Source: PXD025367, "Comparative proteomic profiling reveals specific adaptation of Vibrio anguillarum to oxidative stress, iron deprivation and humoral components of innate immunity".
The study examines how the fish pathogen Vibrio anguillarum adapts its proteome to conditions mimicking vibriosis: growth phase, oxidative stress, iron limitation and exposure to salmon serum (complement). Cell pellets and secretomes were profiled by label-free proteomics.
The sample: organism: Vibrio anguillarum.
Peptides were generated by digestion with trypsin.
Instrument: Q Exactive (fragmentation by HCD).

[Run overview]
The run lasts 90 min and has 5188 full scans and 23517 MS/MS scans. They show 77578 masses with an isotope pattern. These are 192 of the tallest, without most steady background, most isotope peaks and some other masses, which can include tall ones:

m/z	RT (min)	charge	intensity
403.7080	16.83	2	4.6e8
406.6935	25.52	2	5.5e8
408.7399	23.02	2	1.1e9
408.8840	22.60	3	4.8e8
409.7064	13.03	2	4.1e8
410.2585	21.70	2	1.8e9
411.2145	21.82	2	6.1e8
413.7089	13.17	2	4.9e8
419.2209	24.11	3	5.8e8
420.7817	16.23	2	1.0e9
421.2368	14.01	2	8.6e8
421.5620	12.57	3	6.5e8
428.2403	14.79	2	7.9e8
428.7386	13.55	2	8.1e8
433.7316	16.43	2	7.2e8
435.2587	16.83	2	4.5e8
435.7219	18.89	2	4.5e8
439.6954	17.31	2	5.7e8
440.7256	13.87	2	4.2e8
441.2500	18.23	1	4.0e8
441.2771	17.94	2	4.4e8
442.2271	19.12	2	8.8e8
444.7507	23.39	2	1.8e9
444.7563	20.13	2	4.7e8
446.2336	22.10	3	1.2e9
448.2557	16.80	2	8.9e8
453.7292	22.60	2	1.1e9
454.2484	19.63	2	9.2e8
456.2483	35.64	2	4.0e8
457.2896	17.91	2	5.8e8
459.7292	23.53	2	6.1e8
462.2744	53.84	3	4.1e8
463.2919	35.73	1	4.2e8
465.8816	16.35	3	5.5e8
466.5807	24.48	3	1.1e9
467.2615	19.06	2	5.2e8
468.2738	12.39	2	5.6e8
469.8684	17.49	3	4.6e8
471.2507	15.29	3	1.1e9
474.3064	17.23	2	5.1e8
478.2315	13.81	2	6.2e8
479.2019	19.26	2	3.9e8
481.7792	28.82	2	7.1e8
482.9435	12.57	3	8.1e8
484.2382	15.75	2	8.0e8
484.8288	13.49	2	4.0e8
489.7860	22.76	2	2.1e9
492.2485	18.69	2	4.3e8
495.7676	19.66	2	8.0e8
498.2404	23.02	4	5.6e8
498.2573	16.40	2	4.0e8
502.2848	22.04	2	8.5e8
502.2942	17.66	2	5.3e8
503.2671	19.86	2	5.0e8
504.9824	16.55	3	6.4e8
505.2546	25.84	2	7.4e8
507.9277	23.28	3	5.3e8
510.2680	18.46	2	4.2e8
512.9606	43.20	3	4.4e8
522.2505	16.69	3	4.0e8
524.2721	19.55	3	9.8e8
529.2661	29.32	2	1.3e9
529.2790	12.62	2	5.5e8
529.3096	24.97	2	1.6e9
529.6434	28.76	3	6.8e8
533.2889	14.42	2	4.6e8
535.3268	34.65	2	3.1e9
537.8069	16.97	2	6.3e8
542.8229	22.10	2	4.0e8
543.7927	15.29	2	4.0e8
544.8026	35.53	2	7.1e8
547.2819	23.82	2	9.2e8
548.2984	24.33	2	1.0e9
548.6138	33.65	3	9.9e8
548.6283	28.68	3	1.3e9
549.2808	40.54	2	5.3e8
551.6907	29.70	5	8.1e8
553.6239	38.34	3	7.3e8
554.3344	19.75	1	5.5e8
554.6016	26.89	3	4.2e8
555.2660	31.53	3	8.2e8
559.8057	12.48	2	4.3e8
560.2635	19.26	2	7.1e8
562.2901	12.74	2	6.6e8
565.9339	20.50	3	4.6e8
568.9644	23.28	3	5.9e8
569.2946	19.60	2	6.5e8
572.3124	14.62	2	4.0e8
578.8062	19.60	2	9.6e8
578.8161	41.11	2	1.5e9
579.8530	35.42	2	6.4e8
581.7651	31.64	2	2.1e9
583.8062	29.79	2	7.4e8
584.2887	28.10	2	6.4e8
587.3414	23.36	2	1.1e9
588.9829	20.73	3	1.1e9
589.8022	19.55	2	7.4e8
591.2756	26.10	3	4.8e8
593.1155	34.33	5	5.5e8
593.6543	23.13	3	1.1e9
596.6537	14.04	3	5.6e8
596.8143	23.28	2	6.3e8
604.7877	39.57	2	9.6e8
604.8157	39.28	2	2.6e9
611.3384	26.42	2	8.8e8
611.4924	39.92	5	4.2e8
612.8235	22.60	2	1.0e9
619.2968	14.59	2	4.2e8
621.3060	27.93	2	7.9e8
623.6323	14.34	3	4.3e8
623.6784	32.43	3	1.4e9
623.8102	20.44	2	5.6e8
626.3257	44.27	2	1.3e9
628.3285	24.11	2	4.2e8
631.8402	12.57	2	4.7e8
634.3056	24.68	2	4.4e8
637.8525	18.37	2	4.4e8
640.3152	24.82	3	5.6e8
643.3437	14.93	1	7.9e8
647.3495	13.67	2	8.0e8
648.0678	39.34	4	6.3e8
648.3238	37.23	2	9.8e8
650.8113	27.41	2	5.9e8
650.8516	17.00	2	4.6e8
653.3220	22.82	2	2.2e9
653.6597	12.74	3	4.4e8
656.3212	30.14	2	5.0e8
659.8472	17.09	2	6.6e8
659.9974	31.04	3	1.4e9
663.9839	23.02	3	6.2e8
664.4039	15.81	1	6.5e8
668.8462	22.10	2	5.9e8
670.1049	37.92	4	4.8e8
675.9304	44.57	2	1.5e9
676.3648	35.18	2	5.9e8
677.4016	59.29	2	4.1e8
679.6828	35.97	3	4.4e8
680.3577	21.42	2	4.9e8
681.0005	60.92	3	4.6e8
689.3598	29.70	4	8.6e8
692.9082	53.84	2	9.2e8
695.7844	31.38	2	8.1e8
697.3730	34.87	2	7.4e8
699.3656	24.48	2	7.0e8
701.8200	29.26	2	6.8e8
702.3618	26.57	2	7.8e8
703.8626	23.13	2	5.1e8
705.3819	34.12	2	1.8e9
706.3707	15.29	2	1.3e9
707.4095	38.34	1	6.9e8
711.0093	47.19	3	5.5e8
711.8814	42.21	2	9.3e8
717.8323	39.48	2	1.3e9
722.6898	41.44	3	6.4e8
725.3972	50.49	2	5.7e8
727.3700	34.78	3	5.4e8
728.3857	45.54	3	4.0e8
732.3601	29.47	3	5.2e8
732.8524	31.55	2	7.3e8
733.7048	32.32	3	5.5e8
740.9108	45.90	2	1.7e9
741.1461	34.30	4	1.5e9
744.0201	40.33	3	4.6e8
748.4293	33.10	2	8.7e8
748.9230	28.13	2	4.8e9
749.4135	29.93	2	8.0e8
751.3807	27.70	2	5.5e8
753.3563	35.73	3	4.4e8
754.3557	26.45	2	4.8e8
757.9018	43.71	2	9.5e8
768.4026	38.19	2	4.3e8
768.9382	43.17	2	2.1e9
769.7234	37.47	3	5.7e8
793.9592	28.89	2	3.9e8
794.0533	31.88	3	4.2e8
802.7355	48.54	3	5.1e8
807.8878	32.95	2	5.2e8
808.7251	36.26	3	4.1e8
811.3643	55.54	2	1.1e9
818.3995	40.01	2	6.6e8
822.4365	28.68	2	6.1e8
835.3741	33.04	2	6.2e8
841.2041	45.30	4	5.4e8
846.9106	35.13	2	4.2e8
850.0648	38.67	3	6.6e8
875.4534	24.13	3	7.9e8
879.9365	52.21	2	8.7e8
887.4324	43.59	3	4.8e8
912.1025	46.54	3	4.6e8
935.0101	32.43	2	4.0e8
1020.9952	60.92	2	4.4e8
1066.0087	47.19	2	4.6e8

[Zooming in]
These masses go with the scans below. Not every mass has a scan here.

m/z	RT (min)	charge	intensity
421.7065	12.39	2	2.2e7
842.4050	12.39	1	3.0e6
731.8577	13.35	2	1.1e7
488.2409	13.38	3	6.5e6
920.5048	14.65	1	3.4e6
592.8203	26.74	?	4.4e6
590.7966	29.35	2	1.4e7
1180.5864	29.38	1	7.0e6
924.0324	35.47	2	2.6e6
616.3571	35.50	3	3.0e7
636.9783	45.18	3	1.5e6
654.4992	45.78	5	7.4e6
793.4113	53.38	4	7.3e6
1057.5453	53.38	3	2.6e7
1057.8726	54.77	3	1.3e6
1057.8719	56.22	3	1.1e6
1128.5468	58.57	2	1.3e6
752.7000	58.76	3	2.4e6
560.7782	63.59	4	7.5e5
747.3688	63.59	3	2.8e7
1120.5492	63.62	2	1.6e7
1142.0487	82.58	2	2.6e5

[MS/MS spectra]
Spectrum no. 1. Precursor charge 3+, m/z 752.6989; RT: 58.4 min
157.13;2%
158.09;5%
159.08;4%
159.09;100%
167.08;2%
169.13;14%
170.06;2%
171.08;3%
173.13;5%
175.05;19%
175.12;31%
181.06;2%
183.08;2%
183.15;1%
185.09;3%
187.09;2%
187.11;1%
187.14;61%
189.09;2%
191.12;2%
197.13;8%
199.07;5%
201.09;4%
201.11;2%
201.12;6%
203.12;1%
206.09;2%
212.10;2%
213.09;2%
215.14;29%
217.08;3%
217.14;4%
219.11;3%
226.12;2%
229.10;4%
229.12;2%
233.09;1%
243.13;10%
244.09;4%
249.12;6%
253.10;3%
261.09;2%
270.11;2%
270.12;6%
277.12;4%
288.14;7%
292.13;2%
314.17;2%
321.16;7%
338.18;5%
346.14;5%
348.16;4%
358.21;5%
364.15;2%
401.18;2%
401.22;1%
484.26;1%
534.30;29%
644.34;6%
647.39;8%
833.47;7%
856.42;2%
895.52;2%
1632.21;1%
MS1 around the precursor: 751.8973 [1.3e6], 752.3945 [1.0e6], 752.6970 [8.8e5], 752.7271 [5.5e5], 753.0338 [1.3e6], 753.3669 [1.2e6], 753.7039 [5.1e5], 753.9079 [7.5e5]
Fragment ions: 175.12 y1, 338.18 y2, 534.30 y4, 647.39 y5, 833.47 y6, 215.14 b2, 401.22 b3, 158.09 y1-17, 321.16 y2-17, 197.13 b2-18, 484.26 b4-18, 187.14 a2, 159.08 GT internal, 189.09 TD-28 internal, 199.07 TD-18 internal, 217.08 TD internal, 233.09 ME-28 internal, 244.09 DQ internal, 261.09 ME internal, 270.12 WT-18 internal, 288.14 WT internal, 159.09 Imm-W
Assignment: TLWTIMEGTDQM[Oxidation]WLPVYR
ID confidence: 0.65
Alternative assignments: TLWTIM[Oxidation]EGTDQMWLPVYR, probability 0.25

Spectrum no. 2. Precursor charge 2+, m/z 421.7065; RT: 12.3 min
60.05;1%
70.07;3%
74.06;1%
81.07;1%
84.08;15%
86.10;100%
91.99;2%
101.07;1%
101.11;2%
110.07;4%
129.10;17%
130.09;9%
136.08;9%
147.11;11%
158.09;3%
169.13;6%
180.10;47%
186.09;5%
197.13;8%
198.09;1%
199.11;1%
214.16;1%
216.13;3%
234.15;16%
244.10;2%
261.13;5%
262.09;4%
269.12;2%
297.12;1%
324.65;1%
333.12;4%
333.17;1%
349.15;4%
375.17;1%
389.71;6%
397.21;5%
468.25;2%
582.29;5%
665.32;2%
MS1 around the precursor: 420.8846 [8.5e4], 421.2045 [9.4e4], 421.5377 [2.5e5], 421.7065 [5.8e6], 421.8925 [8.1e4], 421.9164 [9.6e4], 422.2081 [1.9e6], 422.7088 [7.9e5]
Fragment ions: 147.11 y1, 234.15 y2, 397.21 y3, 468.25 y4, 582.29 y5, 261.13 b2, 375.17 b3, 129.10 y1-18, 130.09 y1-17, 216.13 y2-18, 665.32 y6-64, 197.13 b2-64, 389.71 parent-64^2, 158.09 NA-28 internal, 186.09 NA internal, 262.09 M[Oxidation]N internal, 333.12 M[Oxidation]NA internal, 349.15 NAY internal, 60.05 Imm-S, 84.08 Imm-K-17, 86.10 Imm-L/I, 101.11 Imm-K, 136.08 Imm-Y
Assignment: LM[Oxidation]NAYSK
ID confidence: 0.99

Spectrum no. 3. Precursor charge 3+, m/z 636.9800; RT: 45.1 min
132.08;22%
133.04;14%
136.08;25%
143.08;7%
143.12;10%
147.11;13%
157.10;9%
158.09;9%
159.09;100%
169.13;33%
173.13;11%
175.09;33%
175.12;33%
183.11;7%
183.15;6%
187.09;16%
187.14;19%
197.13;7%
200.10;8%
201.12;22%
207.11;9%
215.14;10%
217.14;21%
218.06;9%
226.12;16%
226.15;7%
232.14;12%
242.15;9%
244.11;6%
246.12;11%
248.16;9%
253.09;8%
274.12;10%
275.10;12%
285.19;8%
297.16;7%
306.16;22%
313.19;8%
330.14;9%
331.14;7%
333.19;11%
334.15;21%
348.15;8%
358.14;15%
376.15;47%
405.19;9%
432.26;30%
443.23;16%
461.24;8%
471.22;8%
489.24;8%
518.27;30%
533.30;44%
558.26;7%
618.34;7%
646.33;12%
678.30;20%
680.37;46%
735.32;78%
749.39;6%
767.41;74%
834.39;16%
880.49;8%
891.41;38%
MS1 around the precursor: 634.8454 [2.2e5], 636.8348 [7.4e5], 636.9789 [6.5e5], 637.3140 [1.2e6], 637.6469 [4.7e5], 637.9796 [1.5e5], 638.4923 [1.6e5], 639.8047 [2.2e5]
Fragment ions: 175.12 y1, 232.14 y2, 333.19 y3, 461.24 y4, 518.27 y5, 678.30 y6, 735.32 y7, 834.39 y8, 891.41 y9, 334.15 b2, 405.19 b3, 646.33 b6, 158.09 y1-17, 331.14 y6-17^2, 306.16 a2, 618.34 a6, 200.10 AAG internal, 242.15 AGI internal, 313.19 AAGI internal, 133.04 Imm-C(cam), 159.09 Imm-W
Assignment: FWAAGIVSWGVGC[Carbamidomethyl]GQTGR
ID confidence: 0.99
Probable second peptide in the scan: QYTLSFTGSIR (2+), giving 432.26 y4, 533.30 y5, 680.37 y6, 767.41 y7, 880.49 y8

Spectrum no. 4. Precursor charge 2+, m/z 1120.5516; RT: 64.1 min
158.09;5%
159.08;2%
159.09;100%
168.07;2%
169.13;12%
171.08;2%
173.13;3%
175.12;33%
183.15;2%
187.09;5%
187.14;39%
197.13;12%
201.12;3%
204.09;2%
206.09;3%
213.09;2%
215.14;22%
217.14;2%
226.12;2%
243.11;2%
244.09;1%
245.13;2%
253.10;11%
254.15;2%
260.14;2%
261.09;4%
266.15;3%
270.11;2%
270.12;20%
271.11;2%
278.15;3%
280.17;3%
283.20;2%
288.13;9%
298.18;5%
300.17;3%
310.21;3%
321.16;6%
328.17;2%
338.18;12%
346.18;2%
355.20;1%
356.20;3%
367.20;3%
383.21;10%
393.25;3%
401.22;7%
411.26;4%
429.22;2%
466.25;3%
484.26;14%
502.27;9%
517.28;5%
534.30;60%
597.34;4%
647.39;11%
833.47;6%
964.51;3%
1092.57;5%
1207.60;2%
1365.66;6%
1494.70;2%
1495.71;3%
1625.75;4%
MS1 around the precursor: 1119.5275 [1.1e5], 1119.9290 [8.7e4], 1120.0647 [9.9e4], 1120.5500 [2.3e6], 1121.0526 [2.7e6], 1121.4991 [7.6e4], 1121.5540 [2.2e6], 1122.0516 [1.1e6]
Fragment ions: 175.12 y1, 338.18 y2, 534.30 y4, 647.39 y5, 833.47 y6, 964.51 y7, 1092.57 y8, 1207.60 y9, 1365.66 y11, 1494.70 y12, 1625.75 y13, 215.14 b2, 401.22 b3, 502.27 b4, 158.09 y1-17, 321.16 y2-17, 517.28 y4-17, 197.13 b2-18, 383.21 b3-18, 484.26 b4-18, 597.34 b5-18, 187.14 a2, 159.08 GT internal, 217.14 IM-28 internal, 244.09 DQ internal, 245.13 IM internal, 260.14 WT-28 internal, 261.09 ME internal, 270.12 WT-18 internal, 288.13 WT internal, 300.17 LW internal, 310.21 LPV internal, 328.17 TIM-18 internal, 346.18 TIM internal, 159.09 Imm-W, 1495.71 y12 iso1
Assignment: TLWTIMEGTDQMWLPVYR
ID confidence: 0.99

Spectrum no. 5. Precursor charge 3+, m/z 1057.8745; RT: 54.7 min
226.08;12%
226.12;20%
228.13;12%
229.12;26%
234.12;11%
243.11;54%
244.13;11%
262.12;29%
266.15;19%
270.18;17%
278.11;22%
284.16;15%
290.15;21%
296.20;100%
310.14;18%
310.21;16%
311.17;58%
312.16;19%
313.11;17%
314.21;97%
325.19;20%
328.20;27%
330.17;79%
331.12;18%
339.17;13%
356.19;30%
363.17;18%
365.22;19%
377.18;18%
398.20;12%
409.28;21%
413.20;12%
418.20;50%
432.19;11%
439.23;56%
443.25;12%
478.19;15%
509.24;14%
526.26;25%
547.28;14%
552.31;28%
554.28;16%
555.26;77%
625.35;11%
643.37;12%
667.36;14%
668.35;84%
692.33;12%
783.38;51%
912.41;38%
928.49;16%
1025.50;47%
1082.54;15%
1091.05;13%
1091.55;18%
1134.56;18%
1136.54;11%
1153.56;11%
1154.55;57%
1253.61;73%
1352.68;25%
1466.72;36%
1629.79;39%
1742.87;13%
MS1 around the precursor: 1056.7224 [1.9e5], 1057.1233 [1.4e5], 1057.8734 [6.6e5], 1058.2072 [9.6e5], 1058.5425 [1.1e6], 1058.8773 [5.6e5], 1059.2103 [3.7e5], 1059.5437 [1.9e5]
Fragment ions: 290.15 y2, 418.20 y3, 555.26 y4, 668.35 y5, 783.38 y6, 912.41 y7, 1025.50 y8, 1154.55 y9, 1253.61 y10, 1352.68 y11, 1466.72 y12, 1629.79 y13, 1742.87 y14, 1091.05 y18^2, 1134.56 y19^2, 314.21 b3, 643.37 b6, 1136.54 y9-18, 1082.54 y18-17^2, 296.20 b3-18, 409.28 b4-18, 625.35 b6-18, 229.12 LD internal, 234.12 NF-28 internal, 243.11 NQ internal, 262.12 NF internal, 266.15 SPV-18 internal, 278.11 YN internal, 284.16 SPV internal, 311.17 PVN internal, 312.16 TLD-18 internal, 313.11 DTN-18 internal, 330.17 TLD internal, 331.12 DTN internal, 356.19 NQL internal, 363.17 TNF internal, 377.18 YNV internal, 398.20 SPVN internal, 439.23 PVNQ internal, 443.25 ITLD internal, 478.19 DTNF internal, 552.31 PVNQL internal, 1091.55 y18^2 iso1
Assignment: VITLDTNFSPVNQLYNVVELEDIHQN[Deamidated]R
ID confidence: 0.90
Alternative assignments: VITLDTNFSPVNQLYNVVELEDIHQ[Deamidated]NR, probability 0.10

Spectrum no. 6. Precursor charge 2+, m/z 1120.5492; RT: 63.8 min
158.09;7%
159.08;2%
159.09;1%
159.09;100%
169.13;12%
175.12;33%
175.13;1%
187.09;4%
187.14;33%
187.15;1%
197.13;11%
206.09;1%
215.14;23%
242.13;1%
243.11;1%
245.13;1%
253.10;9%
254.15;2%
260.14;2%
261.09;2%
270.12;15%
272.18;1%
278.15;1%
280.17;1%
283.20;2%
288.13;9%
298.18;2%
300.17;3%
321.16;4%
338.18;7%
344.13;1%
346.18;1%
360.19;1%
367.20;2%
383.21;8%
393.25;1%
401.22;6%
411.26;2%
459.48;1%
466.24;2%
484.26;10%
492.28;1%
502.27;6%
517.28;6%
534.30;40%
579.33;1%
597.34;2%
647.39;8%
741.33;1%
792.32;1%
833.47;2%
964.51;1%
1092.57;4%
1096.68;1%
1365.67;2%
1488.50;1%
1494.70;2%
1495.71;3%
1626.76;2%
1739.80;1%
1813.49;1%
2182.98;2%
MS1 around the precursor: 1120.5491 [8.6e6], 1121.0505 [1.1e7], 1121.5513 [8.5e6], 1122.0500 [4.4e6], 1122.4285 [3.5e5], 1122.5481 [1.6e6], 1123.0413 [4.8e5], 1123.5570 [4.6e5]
The same precursor as scan 4 and at about the same time. The peaks in common include scan 4's y2, y4, y5, y6, y7, y8, y11 and y12.
Fragment ions: 175.12 y1, 338.18 y2, 534.30 y4, 647.39 y5, 833.47 y6, 964.51 y7, 1092.57 y8, 1365.67 y11, 1494.70 y12, 215.14 b2, 401.22 b3, 502.27 b4, 158.09 y1-17, 321.16 y2-17, 517.28 y4-17, 197.13 b2-18, 383.21 b3-18, 484.26 b4-18, 597.34 b5-18, 187.14 a2, 159.08 GT internal, 245.13 IM internal, 260.14 WT-28 internal, 261.09 ME internal, 270.12 WT-18 internal, 272.18 LW-28 internal, 288.13 WT internal, 300.17 LW internal, 346.18 TIM internal, 360.19 PVY internal, 159.09 Imm-W
Assignment: TLWTIMEGTDQMWLPVYR
ID confidence: 0.99

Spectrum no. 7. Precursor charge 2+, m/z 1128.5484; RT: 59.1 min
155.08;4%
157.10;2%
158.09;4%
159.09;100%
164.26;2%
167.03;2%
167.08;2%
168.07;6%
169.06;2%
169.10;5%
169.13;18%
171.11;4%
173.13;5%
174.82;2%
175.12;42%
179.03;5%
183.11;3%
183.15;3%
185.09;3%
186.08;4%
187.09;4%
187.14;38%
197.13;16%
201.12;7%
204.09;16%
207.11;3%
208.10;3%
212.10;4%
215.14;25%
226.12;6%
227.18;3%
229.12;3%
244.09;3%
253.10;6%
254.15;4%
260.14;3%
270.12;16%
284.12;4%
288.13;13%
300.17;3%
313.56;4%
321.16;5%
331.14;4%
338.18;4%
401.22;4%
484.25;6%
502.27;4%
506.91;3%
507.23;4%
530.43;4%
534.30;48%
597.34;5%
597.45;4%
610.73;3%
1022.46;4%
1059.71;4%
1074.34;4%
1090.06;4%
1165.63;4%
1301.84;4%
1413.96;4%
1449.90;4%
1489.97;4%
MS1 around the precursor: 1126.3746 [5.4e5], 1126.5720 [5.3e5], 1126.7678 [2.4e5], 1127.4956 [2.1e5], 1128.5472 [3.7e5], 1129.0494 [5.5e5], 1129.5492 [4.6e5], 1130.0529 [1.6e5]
Compared with scan 4, the neutral mass is about 15.99 Da heavier. Recurring here: that scan's b2, b3, b4, y1, y2 and y4.
Fragment ions: 175.12 y1, 338.18 y2, 534.30 y4, 215.14 b2, 401.22 b3, 502.27 b4, 158.09 y1-17, 321.16 y2-17, 197.13 b2-18, 484.25 b4-18, 597.34 b5-18, 187.14 a2, 244.09 DQ internal, 260.14 WT-28 internal, 270.12 WT-18 internal, 288.13 WT internal, 300.17 LW internal, 159.09 Imm-W
Assignment: TLWTIM[Oxidation]EGTDQMWLPVYR
ID confidence: 0.60
Alternative assignments: TLWTIMEGTDQM[Oxidation]WLPVYR, probability 0.25

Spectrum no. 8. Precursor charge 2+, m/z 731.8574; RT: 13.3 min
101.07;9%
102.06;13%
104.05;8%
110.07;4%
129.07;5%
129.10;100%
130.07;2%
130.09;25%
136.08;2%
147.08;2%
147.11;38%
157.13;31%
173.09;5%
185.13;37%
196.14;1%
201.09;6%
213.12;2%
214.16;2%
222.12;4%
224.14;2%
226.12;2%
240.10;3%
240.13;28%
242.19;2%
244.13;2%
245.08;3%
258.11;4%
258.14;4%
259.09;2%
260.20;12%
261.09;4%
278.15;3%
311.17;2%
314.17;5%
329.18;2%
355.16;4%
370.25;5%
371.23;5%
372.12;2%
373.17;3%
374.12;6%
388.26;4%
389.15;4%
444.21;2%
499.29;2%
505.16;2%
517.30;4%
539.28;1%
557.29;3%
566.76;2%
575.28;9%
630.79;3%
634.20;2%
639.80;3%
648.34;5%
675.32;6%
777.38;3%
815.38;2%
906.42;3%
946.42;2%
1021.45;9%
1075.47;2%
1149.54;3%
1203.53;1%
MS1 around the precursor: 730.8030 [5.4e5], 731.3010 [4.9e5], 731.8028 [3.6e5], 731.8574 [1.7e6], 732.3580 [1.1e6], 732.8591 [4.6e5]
Fragment ions: 147.11 y1, 260.20 y2, 388.26 y3, 517.30 y4, 648.34 y5, 777.38 y6, 906.42 y7, 1021.45 y8, 1149.54 y9, 575.28 y9^2, 639.80 y10^2, 675.32 y11^2, 185.13 b2, 314.17 b3, 557.29 b5, 815.38 b7, 946.42 b8, 1075.47 b9, 1203.53 b10, 129.10 y1-18, 130.09 y1-17, 242.19 y2-18, 370.25 y3-18, 371.23 y3-17, 499.29 y4-18, 566.76 y9-17^2, 630.79 y10-18^2, 539.28 b5-18, 157.13 a2, 173.09 AE-28 internal, 201.09 AE internal, 240.10 EQ-18 internal, 240.13 EK-18 internal, 244.13 KD internal, 245.08 DE internal, 258.11 EQ internal, 258.14 EK internal, 259.09 EE internal, 261.09 EM internal, 311.17 AEK-18 internal, 329.18 AEK internal, 355.16 EKD-18 internal, 373.17 EKD internal, 374.12 DEE internal, 389.15 MEQ internal, 444.21 AEKD internal, 505.16 DEEM internal, 101.07 Imm-Q, 102.06 Imm-E, 104.05 Imm-M
Assignment: LAEKDEEMEQIK
ID confidence: 0.50
Alternative assignments: IAEKDEEMEQIK, probability 0.50

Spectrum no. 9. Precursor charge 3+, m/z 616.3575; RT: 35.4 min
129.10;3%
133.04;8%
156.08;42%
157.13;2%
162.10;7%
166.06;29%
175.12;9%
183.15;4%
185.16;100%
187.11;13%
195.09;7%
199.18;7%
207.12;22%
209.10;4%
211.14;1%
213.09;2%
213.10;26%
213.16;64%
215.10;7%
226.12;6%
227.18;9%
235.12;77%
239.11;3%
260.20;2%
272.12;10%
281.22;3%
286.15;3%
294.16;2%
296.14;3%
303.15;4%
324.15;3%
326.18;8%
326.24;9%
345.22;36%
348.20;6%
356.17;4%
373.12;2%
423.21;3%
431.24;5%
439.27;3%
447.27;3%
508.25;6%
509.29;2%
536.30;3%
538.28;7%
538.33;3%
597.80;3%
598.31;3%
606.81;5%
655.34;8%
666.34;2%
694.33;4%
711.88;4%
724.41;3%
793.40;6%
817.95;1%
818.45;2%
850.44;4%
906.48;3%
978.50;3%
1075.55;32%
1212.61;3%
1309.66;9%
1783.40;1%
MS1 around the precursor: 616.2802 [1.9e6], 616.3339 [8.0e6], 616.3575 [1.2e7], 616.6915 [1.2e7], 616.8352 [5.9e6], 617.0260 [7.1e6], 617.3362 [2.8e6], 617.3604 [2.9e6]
Fragment ions: 175.12 y1, 345.22 y3, 850.44 y7, 978.50 y8, 1075.55 y9, 538.28 y9^2, 1212.61 y10, 606.81 y10^2, 1309.66 y11, 655.34 y11^2, 711.88 y12^2, 817.95 y14^2, 213.16 b2, 326.24 b3, 597.80 y10-18^2, 185.16 a2, 183.15 IP-28 internal, 199.18 LL-28 internal, 207.12 PH-28 internal, 211.14 IP internal, 226.12 PQ internal, 227.18 LL internal, 235.12 PH internal, 348.20 IPH internal, 447.27 VIPH internal, 598.31 y10-18^2 iso1, 818.45 y14^2 iso1
Assignment: VLLVIPHPQYNIDGLR
ID confidence: 0.99

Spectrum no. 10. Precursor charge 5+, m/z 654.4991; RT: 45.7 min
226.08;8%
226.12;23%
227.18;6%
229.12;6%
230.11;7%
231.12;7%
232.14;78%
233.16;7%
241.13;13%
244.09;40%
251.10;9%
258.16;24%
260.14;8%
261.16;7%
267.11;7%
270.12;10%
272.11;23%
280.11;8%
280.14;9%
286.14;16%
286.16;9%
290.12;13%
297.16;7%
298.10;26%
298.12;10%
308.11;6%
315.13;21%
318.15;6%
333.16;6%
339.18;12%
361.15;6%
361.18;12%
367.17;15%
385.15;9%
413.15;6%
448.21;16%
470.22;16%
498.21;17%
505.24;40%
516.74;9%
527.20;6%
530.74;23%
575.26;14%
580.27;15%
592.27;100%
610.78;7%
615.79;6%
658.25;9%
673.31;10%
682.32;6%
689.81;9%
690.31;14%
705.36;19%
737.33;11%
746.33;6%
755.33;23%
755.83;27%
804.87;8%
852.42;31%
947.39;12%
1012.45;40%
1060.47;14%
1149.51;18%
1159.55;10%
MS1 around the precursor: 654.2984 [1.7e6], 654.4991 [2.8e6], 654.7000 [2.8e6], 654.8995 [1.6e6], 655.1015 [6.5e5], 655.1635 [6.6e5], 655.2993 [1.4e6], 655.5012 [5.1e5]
Fragment ions: 232.14 y2, 361.18 y3, 448.21 y4, 505.24 y5, 592.27 y6, 705.36 y7, 852.42 y8, 1012.45 y9, 1149.51 y10, 575.26 y10^2, 610.78 y11^2, 689.81 y13^2, 755.33 y14^2, 804.87 y15^2, 260.14 b2, 947.39 b8, 1060.47 b9, 530.74 b9^2, 1159.55 b10, 580.27 b10^2, 615.79 b11^2, 673.31 b12^2, 737.33 b13^2, 498.21 y9-17^2, 746.33 y14-18^2, 230.11 SAA internal, 231.12 VM internal, 233.16 FL-28 internal, 244.09 DQ internal, 258.16 WV-28 internal, 261.16 FL internal, 267.11 HE internal, 272.11 MSA-18 internal, 280.11 C[Carbamidomethyl]F-28 internal, 280.14 AAH internal, 286.14 VAD internal, 286.16 WV internal, 290.12 MSA internal, 298.10 HC[Carbamidomethyl] internal, 308.11 C[Carbamidomethyl]F internal, 315.13 ADQ internal, 318.15 VMS internal, 361.15 MSAA internal, 367.17 SAAH internal, 690.31 y13^2 iso1, 755.83 y14^2 iso1
Assignment: MKHEC[Carbamidomethyl]GGFLVADQWVMSAAHC[Carbamidomethyl]FLSGSEGR selected as M+1
ID confidence: 0.99

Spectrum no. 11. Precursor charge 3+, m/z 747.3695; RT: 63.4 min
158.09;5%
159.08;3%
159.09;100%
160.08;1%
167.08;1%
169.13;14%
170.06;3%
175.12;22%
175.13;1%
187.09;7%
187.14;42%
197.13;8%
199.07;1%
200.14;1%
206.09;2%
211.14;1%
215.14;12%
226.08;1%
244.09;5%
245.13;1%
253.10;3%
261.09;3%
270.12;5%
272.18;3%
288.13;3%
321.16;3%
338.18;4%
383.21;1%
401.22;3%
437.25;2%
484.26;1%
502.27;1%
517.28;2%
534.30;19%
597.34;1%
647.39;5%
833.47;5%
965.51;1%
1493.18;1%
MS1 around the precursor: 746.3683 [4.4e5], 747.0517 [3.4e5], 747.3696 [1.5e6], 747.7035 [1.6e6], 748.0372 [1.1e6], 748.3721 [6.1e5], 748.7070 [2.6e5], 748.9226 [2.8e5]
Same neutral mass as scan 4, at another charge. Recurring here: that scan's b2, b3, b4, y1, y2, y4, y5 and y6.
Fragment ions: 175.12 y1, 338.18 y2, 437.25 y3, 534.30 y4, 647.39 y5, 833.47 y6, 215.14 b2, 401.22 b3, 502.27 b4, 158.09 y1-17, 321.16 y2-17, 517.28 y4-17, 197.13 b2-18, 383.21 b3-18, 484.26 b4-18, 597.34 b5-18, 187.14 a2, 159.08 GT internal, 211.14 LP internal, 244.09 DQ internal, 245.13 IM internal, 261.09 ME internal, 270.12 WT-18 internal, 288.13 WT internal, 159.09 Imm-W
Assignment: TLWTIMEGTDQMWLPVYR
ID confidence: 0.99

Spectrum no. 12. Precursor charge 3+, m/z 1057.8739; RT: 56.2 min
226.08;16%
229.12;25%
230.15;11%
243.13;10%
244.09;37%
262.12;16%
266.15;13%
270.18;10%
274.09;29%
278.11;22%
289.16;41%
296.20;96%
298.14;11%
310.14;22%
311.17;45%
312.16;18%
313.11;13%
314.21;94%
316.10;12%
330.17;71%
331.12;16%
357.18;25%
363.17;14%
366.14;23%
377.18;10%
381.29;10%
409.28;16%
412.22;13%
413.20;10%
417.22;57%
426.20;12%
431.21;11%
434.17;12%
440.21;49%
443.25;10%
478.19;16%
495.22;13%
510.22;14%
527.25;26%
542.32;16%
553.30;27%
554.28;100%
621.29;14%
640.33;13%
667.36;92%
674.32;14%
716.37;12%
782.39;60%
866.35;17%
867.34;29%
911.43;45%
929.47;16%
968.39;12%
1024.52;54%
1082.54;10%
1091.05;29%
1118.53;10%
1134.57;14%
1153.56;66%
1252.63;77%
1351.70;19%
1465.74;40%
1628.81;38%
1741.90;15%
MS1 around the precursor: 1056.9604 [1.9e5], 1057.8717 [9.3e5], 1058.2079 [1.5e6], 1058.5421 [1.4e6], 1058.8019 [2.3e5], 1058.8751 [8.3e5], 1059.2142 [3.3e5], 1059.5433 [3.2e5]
The same precursor as scan 5. A modification may sit on another residue here, which would move the fragments between the two sites. Shared peaks include scan 5's b3, y18^2 and y19^2.
Fragment ions: 289.16 y2, 417.22 y3, 554.28 y4, 667.36 y5, 782.39 y6, 911.43 y7, 1024.52 y8, 1153.56 y9, 1252.63 y10, 1351.70 y11, 1465.74 y12, 1628.81 y13, 1741.90 y14, 1091.05 y18^2, 1134.57 y19^2, 314.21 b3, 542.32 b5, 1082.54 y18-17^2, 296.20 b3-18, 409.28 b4-18, 229.12 LD internal, 243.13 Q[Deamidated]L internal, 244.09 NQ[Deamidated] internal, 262.12 NF internal, 278.11 YN internal, 311.17 PVN internal, 312.16 TLD-18 internal, 313.11 DTN-18 internal, 330.17 TLD internal, 331.12 DTN internal, 357.18 NQ[Deamidated]L internal, 363.17 TNF internal, 377.18 YNV internal, 431.21 TLDT internal, 440.21 PVNQ[Deamidated] internal, 443.25 ITLD internal, 478.19 DTNF internal, 495.22 EDIH internal, 553.30 PVNQ[Deamidated]L internal
Assignment: VITLDTNFSPVNQ[Deamidated]LYNVVELEDIHQNR
ID confidence: 0.55
Alternative assignments: VITLDTNFSPVN[Deamidated]QLYNVVELEDIHQNR, probability 0.40

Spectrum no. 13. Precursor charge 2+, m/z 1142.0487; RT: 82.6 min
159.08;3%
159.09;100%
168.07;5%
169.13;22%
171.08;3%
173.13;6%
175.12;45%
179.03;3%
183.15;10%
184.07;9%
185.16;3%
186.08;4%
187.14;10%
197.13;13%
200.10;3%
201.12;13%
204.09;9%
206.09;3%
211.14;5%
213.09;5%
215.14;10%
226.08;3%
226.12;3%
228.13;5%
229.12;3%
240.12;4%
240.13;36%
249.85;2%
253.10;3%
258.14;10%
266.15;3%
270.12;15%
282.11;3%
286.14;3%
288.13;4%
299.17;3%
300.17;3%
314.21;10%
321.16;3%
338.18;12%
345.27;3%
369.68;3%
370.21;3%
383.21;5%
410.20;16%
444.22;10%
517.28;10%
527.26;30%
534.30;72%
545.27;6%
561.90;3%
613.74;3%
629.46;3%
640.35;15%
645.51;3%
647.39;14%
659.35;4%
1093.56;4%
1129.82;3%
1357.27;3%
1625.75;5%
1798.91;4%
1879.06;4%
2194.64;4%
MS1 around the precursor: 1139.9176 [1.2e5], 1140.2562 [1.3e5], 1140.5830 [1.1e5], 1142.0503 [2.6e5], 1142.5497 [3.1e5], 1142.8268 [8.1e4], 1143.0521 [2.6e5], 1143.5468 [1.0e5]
Fragment ions: 175.12 y1, 338.18 y2, 534.30 y4, 647.39 y5, 1625.75 y13, 258.14 b2, 444.22 b3, 545.27 b4, 321.16 y2-17, 517.28 y4-17, 240.13 b2-18, 527.26 b4-18, 640.35 b5-18, 159.08 GT internal, 169.13 PV-28 internal, 183.15 LP-28 internal, 187.14 TI-28 internal, 197.13 PV internal, 211.14 LP internal, 215.14 TI internal, 270.12 WT-18 internal, 288.13 WT internal, 300.17 LW internal, 159.09 Imm-W
Assignment: [Carbamyl]-TLWTIMEGTDQMWLPVYR
ID confidence: 0.40

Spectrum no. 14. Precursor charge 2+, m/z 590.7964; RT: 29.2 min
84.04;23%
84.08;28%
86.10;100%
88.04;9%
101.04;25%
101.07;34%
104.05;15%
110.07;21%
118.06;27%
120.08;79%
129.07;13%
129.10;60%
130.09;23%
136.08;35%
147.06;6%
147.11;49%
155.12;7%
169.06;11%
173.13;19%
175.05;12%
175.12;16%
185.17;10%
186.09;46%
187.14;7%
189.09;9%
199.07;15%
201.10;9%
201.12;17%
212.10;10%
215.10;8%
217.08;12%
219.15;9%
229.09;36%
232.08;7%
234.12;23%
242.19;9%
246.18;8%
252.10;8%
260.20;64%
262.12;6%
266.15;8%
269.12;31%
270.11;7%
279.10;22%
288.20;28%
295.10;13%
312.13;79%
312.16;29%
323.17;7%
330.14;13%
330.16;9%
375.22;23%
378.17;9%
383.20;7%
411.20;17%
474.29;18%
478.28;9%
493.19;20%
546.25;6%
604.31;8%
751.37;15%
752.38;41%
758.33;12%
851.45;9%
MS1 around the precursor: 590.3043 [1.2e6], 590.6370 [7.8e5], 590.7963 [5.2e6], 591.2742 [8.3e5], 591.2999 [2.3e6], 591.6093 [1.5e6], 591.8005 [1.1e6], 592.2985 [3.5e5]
Fragment ions: 147.11 y1, 260.20 y2, 375.22 y3, 474.29 y4, 752.38 y6, 851.45 y7, 101.04 b1, 229.09 b2, 330.14 b3, 129.10 y1-18, 130.09 y1-17, 242.19 y2-18, 312.13 b3-18, 411.20 b4-18, 201.10 a2, 378.17 VYD internal, 493.19 YDVD internal, 84.04 Imm-Q-17, 84.08 Imm-K-17, 86.10 Imm-L/I, 88.04 Imm-D, 101.07 Imm-Q, 136.08 Imm-Y
Assignment: [Carbamyl]-GQTVYDVDLK
ID confidence: 0.85

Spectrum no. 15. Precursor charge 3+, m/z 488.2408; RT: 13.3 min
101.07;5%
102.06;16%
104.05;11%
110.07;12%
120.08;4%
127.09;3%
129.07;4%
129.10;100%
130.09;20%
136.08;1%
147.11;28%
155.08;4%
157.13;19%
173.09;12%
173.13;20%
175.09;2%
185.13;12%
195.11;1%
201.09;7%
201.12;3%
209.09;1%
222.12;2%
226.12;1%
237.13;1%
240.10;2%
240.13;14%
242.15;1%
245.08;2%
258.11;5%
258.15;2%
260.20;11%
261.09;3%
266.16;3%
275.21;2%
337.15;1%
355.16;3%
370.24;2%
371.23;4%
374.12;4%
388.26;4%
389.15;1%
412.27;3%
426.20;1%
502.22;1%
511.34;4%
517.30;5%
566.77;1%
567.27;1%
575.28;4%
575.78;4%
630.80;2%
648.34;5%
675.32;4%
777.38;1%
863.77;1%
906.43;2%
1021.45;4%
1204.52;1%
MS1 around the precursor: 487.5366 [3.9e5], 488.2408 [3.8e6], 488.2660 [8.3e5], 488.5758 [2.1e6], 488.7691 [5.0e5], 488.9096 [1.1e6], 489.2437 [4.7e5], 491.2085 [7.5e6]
Fragment ions: 147.11 y1, 260.20 y2, 388.26 y3, 517.30 y4, 648.34 y5, 777.38 y6, 906.43 y7, 1021.45 y8, 575.28 y9^2, 675.32 y11^2, 185.13 b2, 129.10 y1-18, 130.09 y1-17, 370.24 y3-18, 371.23 y3-17, 566.77 y9-17^2, 630.80 y10-18^2, 157.13 a2, 374.12 DEE internal, 389.15 MEQ internal, 502.22 EKDE internal, 101.07 Imm-Q, 102.06 Imm-E, 104.05 Imm-M, 567.27 y9-17^2 iso1, 575.78 y9^2 iso1
Assignment: LAEKDEEMEQIK
ID confidence: 0.50
Alternative assignments: IAEKDEEMEQIK, probability 0.50

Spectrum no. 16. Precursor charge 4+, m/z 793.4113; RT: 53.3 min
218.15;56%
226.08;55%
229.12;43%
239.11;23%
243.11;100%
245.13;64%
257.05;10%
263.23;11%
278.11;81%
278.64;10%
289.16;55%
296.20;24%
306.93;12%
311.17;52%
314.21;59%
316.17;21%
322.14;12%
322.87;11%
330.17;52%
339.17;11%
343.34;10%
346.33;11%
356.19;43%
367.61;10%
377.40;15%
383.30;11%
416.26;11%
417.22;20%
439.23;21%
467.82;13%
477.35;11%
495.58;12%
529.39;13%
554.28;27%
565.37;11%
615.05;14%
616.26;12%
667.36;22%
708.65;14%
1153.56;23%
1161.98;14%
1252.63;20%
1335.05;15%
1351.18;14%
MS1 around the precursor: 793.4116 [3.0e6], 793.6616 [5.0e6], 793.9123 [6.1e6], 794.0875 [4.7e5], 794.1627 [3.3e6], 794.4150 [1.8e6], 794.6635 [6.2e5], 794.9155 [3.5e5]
Relative to scan 5, the neutral mass is about 0.99 Da lighter. The peaks in common include scan 5's b3. Moved by the same mass: that scan's y2 to 289.16, y3 to 417.22, y4 to 554.28, y5 to 667.36, y9 to 1153.56.
Fragment ions: 289.16 y2, 417.22 y3, 554.28 y4, 667.36 y5, 1153.56 y9, 1252.63 y10, 314.21 b3, 296.20 b3-18, 311.17 PVN internal, 330.17 TLD internal, 356.19 NQL internal, 439.23 PVNQ internal
Assignment: VITLDTNFSPVNQLYNVVELEDIHQNR
ID confidence: 0.90

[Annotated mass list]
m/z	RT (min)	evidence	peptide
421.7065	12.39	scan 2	LM[Oxidation]NAYSK
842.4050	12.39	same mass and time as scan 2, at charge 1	LM[Oxidation]NAYSK
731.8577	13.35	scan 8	LAEKDEEMEQIK (I or L uncertain)
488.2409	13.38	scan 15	LAEKDEEMEQIK (I or L uncertain)
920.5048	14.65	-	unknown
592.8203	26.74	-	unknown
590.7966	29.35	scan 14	[Carbamyl]-GQTVYDVDLK
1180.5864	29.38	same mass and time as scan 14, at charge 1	[Carbamyl]-GQTVYDVDLK
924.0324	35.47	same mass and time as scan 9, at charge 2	VLLVIPHPQYNIDGLR
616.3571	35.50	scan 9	VLLVIPHPQYNIDGLR
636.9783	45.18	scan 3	FWAAGIVSWGVGC[Carbamidomethyl]GQTGR
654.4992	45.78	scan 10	MKHEC[Carbamidomethyl]GGFLVADQWVMSAAHC[Carbamidomethyl]FLSGSEGR selected as M+1
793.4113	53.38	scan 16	VITLDTNFSPVNQLYNVVELEDIHQNR
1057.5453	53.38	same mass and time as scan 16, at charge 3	VITLDTNFSPVNQLYNVVELEDIHQNR
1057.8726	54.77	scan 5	VITLDTNFSPVNQLYNVVELEDIHQN[Deamidated]R (site uncertain)
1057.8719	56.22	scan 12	VITLDTNFSPVNQ[Deamidated]LYNVVELEDIHQNR (site uncertain)
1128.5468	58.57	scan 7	TLWTIM[Oxidation]EGTDQMWLPVYR (site uncertain)
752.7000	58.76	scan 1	TLWTIMEGTDQM[Oxidation]WLPVYR (site uncertain)
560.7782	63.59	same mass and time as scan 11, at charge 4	TLWTIMEGTDQMWLPVYR
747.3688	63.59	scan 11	TLWTIMEGTDQMWLPVYR
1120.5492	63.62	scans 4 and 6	TLWTIMEGTDQMWLPVYR
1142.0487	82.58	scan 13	[Carbamyl]-TLWTIMEGTDQMWLPVYR (only a guess)